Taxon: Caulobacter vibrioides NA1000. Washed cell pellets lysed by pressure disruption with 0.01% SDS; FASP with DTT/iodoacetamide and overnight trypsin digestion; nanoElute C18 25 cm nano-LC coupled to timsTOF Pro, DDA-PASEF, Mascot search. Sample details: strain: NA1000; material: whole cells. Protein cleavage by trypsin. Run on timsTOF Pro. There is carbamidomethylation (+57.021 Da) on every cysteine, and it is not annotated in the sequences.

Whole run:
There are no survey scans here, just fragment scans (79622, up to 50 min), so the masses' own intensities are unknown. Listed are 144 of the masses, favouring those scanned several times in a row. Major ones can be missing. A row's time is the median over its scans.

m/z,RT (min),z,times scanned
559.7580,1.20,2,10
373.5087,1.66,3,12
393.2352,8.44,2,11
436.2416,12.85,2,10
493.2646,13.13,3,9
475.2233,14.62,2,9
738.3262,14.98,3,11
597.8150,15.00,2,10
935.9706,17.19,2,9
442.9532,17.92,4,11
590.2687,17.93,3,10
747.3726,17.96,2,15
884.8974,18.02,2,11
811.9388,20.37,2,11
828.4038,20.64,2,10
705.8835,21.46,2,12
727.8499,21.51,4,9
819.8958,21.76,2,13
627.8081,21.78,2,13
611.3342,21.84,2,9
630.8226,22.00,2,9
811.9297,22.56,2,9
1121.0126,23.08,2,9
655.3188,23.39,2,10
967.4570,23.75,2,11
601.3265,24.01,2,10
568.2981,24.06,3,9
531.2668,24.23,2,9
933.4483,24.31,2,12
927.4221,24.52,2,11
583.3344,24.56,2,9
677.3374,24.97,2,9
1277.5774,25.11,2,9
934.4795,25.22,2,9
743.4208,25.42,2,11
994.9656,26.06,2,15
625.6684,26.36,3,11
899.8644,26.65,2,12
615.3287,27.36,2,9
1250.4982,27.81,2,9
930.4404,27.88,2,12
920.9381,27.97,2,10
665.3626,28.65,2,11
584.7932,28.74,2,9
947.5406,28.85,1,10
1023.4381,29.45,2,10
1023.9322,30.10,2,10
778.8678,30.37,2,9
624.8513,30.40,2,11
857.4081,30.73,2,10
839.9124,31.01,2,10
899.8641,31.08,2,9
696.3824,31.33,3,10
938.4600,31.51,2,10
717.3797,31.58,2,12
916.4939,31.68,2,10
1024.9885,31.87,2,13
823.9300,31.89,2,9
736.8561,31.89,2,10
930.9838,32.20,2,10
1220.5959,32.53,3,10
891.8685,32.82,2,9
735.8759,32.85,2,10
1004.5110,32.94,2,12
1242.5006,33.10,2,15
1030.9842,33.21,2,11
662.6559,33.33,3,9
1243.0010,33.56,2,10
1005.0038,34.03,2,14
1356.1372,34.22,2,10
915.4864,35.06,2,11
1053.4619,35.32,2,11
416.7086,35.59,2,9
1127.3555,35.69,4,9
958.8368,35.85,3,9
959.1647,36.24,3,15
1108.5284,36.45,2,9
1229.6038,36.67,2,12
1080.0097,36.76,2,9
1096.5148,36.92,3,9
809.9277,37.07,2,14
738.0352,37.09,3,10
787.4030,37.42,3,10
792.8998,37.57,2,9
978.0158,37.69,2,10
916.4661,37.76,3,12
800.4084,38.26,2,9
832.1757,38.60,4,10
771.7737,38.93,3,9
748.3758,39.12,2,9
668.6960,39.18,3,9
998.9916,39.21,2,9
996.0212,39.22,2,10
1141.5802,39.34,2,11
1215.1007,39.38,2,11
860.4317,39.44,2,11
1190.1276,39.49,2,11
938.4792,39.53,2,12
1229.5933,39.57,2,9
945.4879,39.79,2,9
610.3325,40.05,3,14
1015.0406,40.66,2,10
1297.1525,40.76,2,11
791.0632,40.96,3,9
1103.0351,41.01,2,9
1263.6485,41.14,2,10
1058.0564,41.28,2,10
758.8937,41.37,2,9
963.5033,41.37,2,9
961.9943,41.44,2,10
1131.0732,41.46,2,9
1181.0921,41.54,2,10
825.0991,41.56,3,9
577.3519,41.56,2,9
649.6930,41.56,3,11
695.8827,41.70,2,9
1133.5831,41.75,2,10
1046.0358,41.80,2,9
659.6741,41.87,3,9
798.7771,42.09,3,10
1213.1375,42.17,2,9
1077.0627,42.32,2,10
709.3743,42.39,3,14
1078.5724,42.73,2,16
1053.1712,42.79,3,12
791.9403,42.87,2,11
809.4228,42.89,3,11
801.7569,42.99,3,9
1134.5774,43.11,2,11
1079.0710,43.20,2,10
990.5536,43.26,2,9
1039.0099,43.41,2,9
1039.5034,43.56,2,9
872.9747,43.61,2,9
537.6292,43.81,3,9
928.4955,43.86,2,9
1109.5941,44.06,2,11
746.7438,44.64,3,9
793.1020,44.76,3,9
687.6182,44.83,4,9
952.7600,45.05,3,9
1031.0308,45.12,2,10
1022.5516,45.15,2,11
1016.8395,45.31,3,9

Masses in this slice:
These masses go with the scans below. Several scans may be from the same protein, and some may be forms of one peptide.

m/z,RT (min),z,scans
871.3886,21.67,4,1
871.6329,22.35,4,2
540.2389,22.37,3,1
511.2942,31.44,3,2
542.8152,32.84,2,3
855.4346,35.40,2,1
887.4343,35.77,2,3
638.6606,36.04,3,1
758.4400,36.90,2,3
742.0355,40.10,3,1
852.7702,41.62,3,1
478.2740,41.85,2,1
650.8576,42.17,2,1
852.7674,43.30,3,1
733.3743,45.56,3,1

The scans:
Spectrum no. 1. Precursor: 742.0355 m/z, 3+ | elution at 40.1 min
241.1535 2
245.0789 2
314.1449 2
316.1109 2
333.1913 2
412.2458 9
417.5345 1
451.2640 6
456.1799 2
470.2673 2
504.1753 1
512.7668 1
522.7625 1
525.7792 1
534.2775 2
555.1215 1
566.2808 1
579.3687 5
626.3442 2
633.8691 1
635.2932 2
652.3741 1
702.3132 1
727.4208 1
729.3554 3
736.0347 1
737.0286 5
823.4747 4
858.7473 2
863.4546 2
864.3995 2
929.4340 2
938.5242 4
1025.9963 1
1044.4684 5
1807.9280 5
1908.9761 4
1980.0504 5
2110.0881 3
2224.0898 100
Peptide: DEATGDRLDALEDPFKLYR - 99%
Interpreted peaks: 245.0789 is b2+, 316.1109 is b3+, 412.2458 is y6++, 451.2640 is y3+, 456.1799 is b5-H2O+, 534.2775 is y8++, 579.3687 is y4+, 626.3442 is y10++, 635.2932 is b12-NH3++, 736.0347 is precursor-H2O+++, 823.4747 is y6+, 938.5242 is y7+, 1044.4684 is b10+, 1807.9280 is y15+, 1908.9761 is y16+, 1980.0504 is y17+, 2224.0898 is precursor+

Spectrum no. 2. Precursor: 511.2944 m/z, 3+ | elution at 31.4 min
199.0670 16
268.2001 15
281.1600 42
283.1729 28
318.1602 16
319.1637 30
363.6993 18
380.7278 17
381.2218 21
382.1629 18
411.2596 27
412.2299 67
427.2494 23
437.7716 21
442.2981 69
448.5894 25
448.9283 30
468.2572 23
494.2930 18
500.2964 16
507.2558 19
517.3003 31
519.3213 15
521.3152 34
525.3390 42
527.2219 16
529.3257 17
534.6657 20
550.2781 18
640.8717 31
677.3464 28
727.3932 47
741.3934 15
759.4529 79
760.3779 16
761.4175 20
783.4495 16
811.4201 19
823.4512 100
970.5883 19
Peptide: AVQISPLPHM(ox)PVVK - 90%
Interpreted peaks: 281.1600 is b3-H2O+, 363.6993 is y6++, 411.2596 is int ISPL, 412.2299 is y7++, 442.2981 is y4+, 517.3003 is y9++, 525.3390 is y5-CH4SO+, 677.3464 is int PHM(ox)PVV, 759.4529 is y7-CH4SO+, 823.4512 is y7+

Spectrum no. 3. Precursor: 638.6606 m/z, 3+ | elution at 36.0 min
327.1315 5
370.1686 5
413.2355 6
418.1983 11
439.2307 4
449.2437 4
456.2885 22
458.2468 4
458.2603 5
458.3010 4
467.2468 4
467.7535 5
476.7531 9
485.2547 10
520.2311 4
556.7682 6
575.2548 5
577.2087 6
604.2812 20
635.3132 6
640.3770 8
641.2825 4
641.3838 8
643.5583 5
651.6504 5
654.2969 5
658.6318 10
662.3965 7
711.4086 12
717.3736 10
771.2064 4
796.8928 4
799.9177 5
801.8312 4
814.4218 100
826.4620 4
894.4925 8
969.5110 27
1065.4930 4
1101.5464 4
Peptide: RSIVPSANSGMPLWQDR - 99%
Interpreted peaks: 370.1686 is int PSAN, 413.2355 is b8++, 418.1983 is y3+, 456.2885 is b4+, 476.7531 is b10-NH3++, 485.2547 is b10++, 604.2812 is y4+, 640.3770 is b6+, 711.4086 is b7+, 717.3736 is y5+, 814.4218 is y6+, 894.4925 is b9-H2O+, 969.5110 is b10+

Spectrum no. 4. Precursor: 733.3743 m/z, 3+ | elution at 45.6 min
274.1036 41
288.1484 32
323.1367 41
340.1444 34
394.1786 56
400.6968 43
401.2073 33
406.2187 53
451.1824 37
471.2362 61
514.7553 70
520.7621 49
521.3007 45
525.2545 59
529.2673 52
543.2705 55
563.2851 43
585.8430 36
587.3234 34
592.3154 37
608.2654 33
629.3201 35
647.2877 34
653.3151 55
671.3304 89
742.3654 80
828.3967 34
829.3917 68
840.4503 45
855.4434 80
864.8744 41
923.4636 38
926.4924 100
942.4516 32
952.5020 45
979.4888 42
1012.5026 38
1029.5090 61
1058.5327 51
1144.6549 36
Peptide: ADNKGEGGVLSLMALAQHAMGK - 90%
Interpreted peaks: 340.1444 is int HAM, 406.2187 is y4+, 471.2362 is b10++, 514.7553 is b11++, 520.7621 is y10-NH3++, 529.2673 is y10++, 543.2705 is y5+, 629.3201 is y12++, 671.3304 is y6+, 742.3654 is y7+, 828.3967 is b9+, 855.4434 is y8+, 923.4636 is b10-H2O+, 926.4924 is y9+

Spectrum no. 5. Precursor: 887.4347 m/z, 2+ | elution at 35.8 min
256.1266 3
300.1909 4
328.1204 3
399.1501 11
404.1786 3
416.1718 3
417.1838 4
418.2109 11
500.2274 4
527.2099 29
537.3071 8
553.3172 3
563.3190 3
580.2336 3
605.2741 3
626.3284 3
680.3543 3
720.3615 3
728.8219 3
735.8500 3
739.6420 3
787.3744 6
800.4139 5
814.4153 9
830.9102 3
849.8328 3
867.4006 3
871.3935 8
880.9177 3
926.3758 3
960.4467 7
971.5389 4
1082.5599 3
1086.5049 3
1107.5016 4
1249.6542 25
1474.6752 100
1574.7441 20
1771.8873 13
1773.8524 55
Peptide: SIVPSANSGM(ox)PLWQDR - 90%
Interpreted peaks: 256.1266 is int PSA, 300.1909 is b3+, 418.2109 is y3+, 537.3071 is b6-H2O+, 787.3744 is y14++, 814.4153 is y6+, 960.4467 is b10+, 1474.6752 is y13+, 1773.8524 is precursor+

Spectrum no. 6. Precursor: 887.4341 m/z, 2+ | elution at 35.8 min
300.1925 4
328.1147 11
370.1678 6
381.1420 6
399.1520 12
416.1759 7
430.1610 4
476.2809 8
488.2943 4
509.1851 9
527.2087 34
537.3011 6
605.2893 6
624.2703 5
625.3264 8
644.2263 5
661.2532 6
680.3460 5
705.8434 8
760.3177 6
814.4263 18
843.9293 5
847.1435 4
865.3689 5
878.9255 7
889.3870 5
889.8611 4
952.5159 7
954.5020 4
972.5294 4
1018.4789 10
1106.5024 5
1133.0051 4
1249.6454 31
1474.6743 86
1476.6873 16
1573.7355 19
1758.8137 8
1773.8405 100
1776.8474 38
The same precursor as scan 5 and at about the same time. Recurring here: that scan's b3+, y6+ and y13+.
Peptide: SIVPSANSGM(ox)PLWQDR - 90%
Interpreted peaks: 300.1925 is b3+, 537.3011 is b6-H2O+, 814.4263 is y6+, 843.9293 is y15++, 878.9255 is precursor-NH3++, 1018.4789 is y8+, 1474.6743 is y13+, 1573.7355 is y14+
Probably mixed in: DPDAQPAETEFVTISR, 2+, precursor 888.43. Ions: 328.1147 is b3+, 399.1520 is b4+, 476.2809 is y4+, 527.2087 is b5+, 952.5159 is y8+, 1249.6454 is y11+

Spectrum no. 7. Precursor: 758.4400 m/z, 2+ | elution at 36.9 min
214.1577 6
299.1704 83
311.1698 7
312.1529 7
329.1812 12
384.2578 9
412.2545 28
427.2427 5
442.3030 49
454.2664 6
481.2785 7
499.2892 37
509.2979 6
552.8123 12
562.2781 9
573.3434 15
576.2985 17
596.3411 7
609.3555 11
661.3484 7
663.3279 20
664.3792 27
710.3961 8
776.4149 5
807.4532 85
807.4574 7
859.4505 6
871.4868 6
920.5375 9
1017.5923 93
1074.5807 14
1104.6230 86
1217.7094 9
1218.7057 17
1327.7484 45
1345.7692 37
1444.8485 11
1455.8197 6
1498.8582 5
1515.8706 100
Compared with scan 2, this peptide measures about 16.00 Da lighter. Shared peaks include scan 2's y4+. Shifted by that mass, divided by the ion's charge: that scan's y7+ to 807.4532, y9++ to 509.2979.
Peptide: AVQISPLPHMPVVK - 99%
Interpreted peaks: 299.1704 is b3+, 311.1698 is int QIS-H2O, 329.1812 is int QIS, 384.2578 is a4+, 412.2545 is b4+, 442.3030 is y4+, 481.2785 is b5-H2O+, 499.2892 is b5+, 509.2979 is y9++, 552.8123 is y10++, 562.2781 is int PHMPV, 573.3434 is y5+, 576.2985 is int PLPHM, 596.3411 is b6+, 609.3555 is y11++, 661.3484 is int PHMPVV, 664.3792 is y12-H2O++, 710.3961 is y6+, 807.4532 is y7+, 920.5375 is y8+, 1017.5923 is y9+, 1074.5807 is b10+, 1104.6230 is y10+, 1217.7094 is y11+, 1327.7484 is y12-H2O+, 1345.7692 is y12+, 1444.8485 is y13+, 1515.8706 is precursor+

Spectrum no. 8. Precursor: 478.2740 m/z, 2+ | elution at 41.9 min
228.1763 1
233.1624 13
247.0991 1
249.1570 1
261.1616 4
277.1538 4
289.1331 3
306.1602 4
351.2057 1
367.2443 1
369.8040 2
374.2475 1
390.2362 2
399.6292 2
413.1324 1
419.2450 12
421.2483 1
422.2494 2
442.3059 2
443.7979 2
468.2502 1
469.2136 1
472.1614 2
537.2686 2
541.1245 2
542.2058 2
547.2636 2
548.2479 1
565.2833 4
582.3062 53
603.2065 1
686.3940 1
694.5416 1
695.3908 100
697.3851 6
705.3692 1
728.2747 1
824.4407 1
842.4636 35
Peptide: LFIYLMR - 99%
Interpreted peaks: 233.1624 is a2+, 261.1616 is b2+, 277.1538 is int IY, 289.1331 is y2-NH3+, 306.1602 is y2+, 374.2475 is b3+, 419.2450 is y3+, 565.2833 is y4-NH3+, 582.3062 is y4+, 695.3908 is y5+, 842.4636 is y6+

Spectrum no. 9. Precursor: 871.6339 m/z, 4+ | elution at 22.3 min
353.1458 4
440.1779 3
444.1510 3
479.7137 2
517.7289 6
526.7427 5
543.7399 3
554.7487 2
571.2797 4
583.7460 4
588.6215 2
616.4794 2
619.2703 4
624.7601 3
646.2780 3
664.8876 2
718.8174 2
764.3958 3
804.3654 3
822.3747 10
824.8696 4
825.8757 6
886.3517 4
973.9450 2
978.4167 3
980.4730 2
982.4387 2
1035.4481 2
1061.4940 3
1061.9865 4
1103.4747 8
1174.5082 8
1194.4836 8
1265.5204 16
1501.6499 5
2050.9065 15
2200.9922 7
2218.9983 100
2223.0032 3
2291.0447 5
Peptide: ASEAPHASAPDCAPASSDIPQQDGGSTN(deam)GHGHDLK - 45%; ASEAPHASAPDCAPASSDIPQ(deam)QDGGSTNGHGHDLK - 5%; ASEAPHASAPDCAPASSDIPQQ(deam)DGGSTNGHGHDLK - 5%
Interpreted peaks for the first candidate: 517.7289 is b11++, 804.3654 is b9-H2O+, 822.3747 is b9+, 824.8696 is y16++, 982.4387 is y19++, 1194.4836 is b12+, 1265.5204 is b13+, 2050.9065 is y20+, 2200.9922 is y22-H2O+, 2218.9983 is y22+

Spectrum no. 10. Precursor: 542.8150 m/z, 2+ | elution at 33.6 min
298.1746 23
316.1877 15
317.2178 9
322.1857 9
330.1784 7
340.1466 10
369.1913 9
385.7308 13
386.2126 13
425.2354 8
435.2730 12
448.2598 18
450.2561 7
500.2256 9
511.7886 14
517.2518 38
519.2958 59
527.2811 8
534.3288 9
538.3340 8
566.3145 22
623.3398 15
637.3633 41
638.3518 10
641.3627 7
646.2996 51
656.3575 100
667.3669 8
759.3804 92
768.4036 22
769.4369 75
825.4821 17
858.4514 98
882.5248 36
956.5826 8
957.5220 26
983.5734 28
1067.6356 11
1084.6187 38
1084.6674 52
Peptide: TTILHAMLGK - 99%
Interpreted peaks: 298.1746 is b3-H2O+, 316.1877 is b3+, 317.2178 is y3+, 322.1857 is int LHA, 340.1466 is int HAM, 435.2730 is int ILHA, 448.2598 is y4+, 519.2958 is y5+, 637.3633 is b6+, 656.3575 is y6+, 768.4036 is b7+, 769.4369 is y7+, 882.5248 is y8+, 983.5734 is y9+, 1084.6187 is precursor+

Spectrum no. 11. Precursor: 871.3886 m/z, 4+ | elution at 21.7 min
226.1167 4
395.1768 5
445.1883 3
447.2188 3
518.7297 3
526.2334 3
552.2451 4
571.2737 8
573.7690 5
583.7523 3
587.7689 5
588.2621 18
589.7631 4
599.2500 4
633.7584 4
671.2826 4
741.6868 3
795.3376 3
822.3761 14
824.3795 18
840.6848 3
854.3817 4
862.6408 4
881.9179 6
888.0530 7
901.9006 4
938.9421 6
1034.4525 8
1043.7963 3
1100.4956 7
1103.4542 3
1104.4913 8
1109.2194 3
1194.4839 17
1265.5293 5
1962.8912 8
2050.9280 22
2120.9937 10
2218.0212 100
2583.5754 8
Peptide: ASEAPHASAPDCAPASSDIPQQDGGSTNGHGHDLK - 60%
Interpreted peaks: 571.2737 is int PASSDI, 795.3376 is b17-H2O++, 822.3761 is b9+, 824.3795 is y16++, 1034.4525 is b11+, 1100.4956 is y22-H2O++, 1194.4839 is b12+, 1265.5293 is b13+, 1962.8912 is y19+, 2120.9937 is y21+, 2218.0212 is y22+

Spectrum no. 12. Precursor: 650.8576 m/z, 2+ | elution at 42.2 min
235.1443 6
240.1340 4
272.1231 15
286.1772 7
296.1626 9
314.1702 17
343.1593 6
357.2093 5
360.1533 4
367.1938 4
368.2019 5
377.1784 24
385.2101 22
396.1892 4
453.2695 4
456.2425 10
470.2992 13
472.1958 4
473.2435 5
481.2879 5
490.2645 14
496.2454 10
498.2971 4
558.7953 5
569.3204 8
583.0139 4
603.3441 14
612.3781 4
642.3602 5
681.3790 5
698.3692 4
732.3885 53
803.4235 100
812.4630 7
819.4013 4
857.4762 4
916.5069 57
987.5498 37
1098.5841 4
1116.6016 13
Peptide: LAEALAELISDR - 99%
Interpreted peaks: 272.1231 is int AEA, 286.1772 is a3+, 296.1626 is b3-H2O+, 314.1702 is b3+, 360.1533 is y3-NH3+, 367.1938 is b4-H2O+, 377.1784 is y3+, 385.2101 is b4+, 470.2992 is a5+, 473.2435 is y4-NH3+, 490.2645 is y4+, 498.2971 is b5+, 558.7953 is y10++, 569.3204 is b6+, 603.3441 is y5+, 698.3692 is b7+, 732.3885 is y6+, 803.4235 is y7+, 916.5069 is y8+, 987.5498 is y9+, 1098.5841 is y10-H2O+, 1116.6016 is y10+

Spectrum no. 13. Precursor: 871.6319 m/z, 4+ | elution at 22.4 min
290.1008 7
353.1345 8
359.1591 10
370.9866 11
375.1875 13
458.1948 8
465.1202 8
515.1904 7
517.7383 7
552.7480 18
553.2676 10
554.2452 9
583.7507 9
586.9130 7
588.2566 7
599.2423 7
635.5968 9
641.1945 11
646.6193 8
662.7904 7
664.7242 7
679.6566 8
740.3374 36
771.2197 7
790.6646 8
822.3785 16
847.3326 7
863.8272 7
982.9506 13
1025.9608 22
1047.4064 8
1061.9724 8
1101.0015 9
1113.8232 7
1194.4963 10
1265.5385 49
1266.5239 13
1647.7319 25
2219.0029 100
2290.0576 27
Peptide: ASEAPHASAPDCAPASSDIPQQDGGSTN(deam)GHGHDLK - 30%
Interpreted peaks: 290.1008 is int SSD, 359.1591 is b4+, 458.1948 is int PASSD, 517.7383 is b11++, 553.2676 is y11-H2O++, 740.3374 is y22+++, 822.3785 is b9+, 1025.9608 is y20++, 1101.0015 is y22-H2O++, 1194.4963 is b12+, 1265.5385 is b13+, 2219.0029 is y22+, 2290.0576 is y23+

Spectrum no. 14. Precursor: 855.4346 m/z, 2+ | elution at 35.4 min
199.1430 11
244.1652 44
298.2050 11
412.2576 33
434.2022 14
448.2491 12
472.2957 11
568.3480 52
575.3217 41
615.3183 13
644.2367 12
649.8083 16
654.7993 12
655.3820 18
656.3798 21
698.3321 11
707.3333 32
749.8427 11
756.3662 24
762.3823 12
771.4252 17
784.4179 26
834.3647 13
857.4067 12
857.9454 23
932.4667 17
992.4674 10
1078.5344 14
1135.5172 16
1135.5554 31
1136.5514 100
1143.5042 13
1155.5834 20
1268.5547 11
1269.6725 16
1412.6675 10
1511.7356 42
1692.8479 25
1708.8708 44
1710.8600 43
Peptide: VVVNYGFM(ox)ESPNIPK - 99%
Interpreted peaks: 199.1430 is b2+, 244.1652 is y2+, 412.2576 is b4+, 434.2022 is int VNYG, 568.3480 is y5+, 575.3217 is b5+, 615.3183 is b6-NH3+, 649.8083 is y11++, 655.3820 is y6+, 698.3321 is y12-NH3++, 756.3662 is y13++, 762.3823 is b7-NH3+, 784.4179 is y7+, 1078.5344 is y9+, 1135.5554 is y10+, 1412.6675 is y12+, 1511.7356 is y13+

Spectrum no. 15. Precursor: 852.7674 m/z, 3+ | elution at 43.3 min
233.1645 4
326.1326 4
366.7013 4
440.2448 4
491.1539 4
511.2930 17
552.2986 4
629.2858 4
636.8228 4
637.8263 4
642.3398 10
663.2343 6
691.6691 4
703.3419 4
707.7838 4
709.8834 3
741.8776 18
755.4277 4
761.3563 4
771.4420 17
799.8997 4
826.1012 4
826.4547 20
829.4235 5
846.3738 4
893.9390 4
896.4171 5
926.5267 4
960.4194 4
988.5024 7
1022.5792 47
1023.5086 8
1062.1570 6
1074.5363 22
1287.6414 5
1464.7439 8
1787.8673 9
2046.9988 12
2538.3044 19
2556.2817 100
Peptide: APGTAIFLTSDPDM(ox)TPVALMHNLK - 90%
Interpreted peaks: 511.2930 is b6+, 642.3398 is y5+, 709.8834 is y13-CH4SO++, 741.8776 is y13++, 755.4277 is y6+, 771.4420 is b8+, 826.4547 is y7+, 1022.5792 is y9+, 1023.5086 is y18++, 1074.5363 is b11+, 1464.7439 is y13-H2O+, 2556.2817 is precursor+

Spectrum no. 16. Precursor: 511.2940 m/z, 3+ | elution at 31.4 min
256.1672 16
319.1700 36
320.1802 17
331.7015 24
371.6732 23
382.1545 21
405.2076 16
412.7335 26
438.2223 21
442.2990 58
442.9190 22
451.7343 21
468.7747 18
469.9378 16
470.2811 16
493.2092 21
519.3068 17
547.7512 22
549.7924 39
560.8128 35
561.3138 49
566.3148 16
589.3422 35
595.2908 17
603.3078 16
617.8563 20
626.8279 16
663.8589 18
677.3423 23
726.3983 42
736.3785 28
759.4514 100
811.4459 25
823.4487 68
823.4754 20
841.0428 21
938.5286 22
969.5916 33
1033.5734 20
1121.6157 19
Against scan 7, the neutral mass is about 15.99 Da heavier. The peaks in common include that scan's y4+. Moved by the same mass, divided by the ion's charge: that scan's y5+ to 589.3422, y6+ to 726.3983, y7+ to 823.4487, y9+ to 1033.5734, y10++ to 560.8128.
Peptide: AVQISPLPHM(ox)PVVK - 99%
Interpreted peaks: 382.1545 is int PHM(ox), 442.2990 is y4+, 468.7747 is y8++, 560.8128 is y10++, 589.3422 is y5+, 677.3423 is int PHM(ox)PVV, 726.3983 is y6+, 759.4514 is y7-CH4SO+, 823.4487 is y7+, 969.5916 is y9-CH4SO+, 1033.5734 is y9+

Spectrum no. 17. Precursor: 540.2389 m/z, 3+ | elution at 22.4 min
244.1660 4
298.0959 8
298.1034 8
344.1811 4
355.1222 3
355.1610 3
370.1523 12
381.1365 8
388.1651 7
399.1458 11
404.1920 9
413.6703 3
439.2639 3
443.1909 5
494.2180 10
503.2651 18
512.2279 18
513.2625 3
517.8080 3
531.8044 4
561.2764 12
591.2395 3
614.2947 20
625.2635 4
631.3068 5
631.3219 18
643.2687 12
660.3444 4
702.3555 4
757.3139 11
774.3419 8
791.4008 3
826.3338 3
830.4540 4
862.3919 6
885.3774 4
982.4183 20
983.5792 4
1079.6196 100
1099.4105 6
Peptide: CHTIMNCAQVCPK - 99%
Interpreted peaks: 244.1660 is y2+, 298.0959 is b2+, 370.1523 is b6-H2O++, 381.1365 is b3-H2O+, 388.1651 is int QVC, 399.1458 is b3+, 404.1920 is y3+, 494.2180 is b4-H2O+, 503.2651 is y4+, 512.2279 is b4+, 614.2947 is y5-NH3+, 625.2635 is b5-H2O+, 631.3219 is y5+, 643.2687 is b5+, 702.3555 is y6+, 757.3139 is b6+, 862.3919 is y7+, 1099.4105 is b9-NH3+

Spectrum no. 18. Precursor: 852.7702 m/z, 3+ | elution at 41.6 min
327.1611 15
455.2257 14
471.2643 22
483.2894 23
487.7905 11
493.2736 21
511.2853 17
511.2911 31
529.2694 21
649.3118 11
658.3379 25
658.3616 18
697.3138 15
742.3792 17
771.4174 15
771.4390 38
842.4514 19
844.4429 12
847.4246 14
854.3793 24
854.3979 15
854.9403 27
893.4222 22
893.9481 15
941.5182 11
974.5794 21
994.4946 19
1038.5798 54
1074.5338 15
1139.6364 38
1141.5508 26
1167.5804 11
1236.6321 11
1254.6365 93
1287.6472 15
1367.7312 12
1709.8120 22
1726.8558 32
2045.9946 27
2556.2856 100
Same precursor as scan 15, but 2 min earlier. A modification may sit on another residue here, which would move the fragments between the two sites. Shared peaks include scan 15's b6+, b8+ and b11+.
Peptide: APGTAIFLTSDPDMTPVALM(ox)HNLK - 98%
Interpreted peaks: 327.1611 is b4+, 471.2643 is y8++, 483.2894 is a6+, 493.2736 is b6-H2O+, 511.2853 is b6+, 511.2911 is y4+, 658.3379 is y5+, 658.3616 is b7+, 771.4174 is y6+, 771.4390 is b8+, 842.4514 is y7+, 893.4222 is y16++, 941.5182 is y8+, 974.5794 is y9-CH4SO+, 1038.5798 is y9+, 1074.5338 is b11+, 1139.6364 is y10+, 2045.9946 is b20+, 2556.2856 is precursor+

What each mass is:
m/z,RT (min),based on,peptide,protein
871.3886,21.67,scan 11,ASEAPHASAPDCAPASSDIPQQDGGSTNGHGHDLK (uncertain),"kup, if the peptide is right"
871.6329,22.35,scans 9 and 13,ASEAPHASAPDCAPASSDIPQQDGGSTN(deam)GHGHDLK (only a guess),"kup, if the peptide is right"
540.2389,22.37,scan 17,CHTIMNCAQVCPK,Succinate dehydrogenase iron-sulfur subunit (A0A0H3CC40)
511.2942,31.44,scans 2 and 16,AVQISPLPHM(ox)PVVK,Succinate dehydrogenase iron-sulfur subunit (A0A0H3CC40)
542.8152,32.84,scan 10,TTILHAMLGK,Glycosyltransferase (A0A0H3CEG8)
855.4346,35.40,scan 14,VVVNYGFM(ox)ESPNIPK,kup
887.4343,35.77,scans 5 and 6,SIVPSANSGM(ox)PLWQDR,kup
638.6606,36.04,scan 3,RSIVPSANSGMPLWQDR,kup
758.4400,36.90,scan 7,AVQISPLPHMPVVK,Succinate dehydrogenase iron-sulfur subunit (A0A0H3CC40)
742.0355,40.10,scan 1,DEATGDRLDALEDPFKLYR,Succinate dehydrogenase iron-sulfur subunit (A0A0H3CC40)
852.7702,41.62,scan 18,APGTAIFLTSDPDMTPVALM(ox)HNLK,kup
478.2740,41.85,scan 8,LFIYLMR,kup
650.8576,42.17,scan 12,LAEALAELISDR,Glycosyltransferase (A0A0H3CEG8)
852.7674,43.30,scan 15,APGTAIFLTSDPDM(ox)TPVALMHNLK,kup
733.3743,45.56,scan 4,ADNKGEGGVLSLMALAQHAMGK,kup

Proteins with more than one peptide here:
- Scans 1, 2, 7, 16 and 17: 3 peptides of Succinate dehydrogenase iron-sulfur subunit (CCNA_03641, A0A0H3CC40). These scans cover residues 111-124 and 209-240 of its 260 residues.
- Scans 3, 4, 5, 6, 8, 14, 15 and 18: 6 peptides of Probable potassium transport system protein Kup (kup, B8GXM1). These scans cover residues 106-127, 516-539, 579-593 and 617-640 of its 665 residues. Scans 9, 11 and 13 may belong here too.
- Scans 10 and 12: 2 peptides of Glycosyltransferase (CCNA_03277, A0A0H3CEG8). These scans cover residues 2-11 and 300-311 of its 349 residues.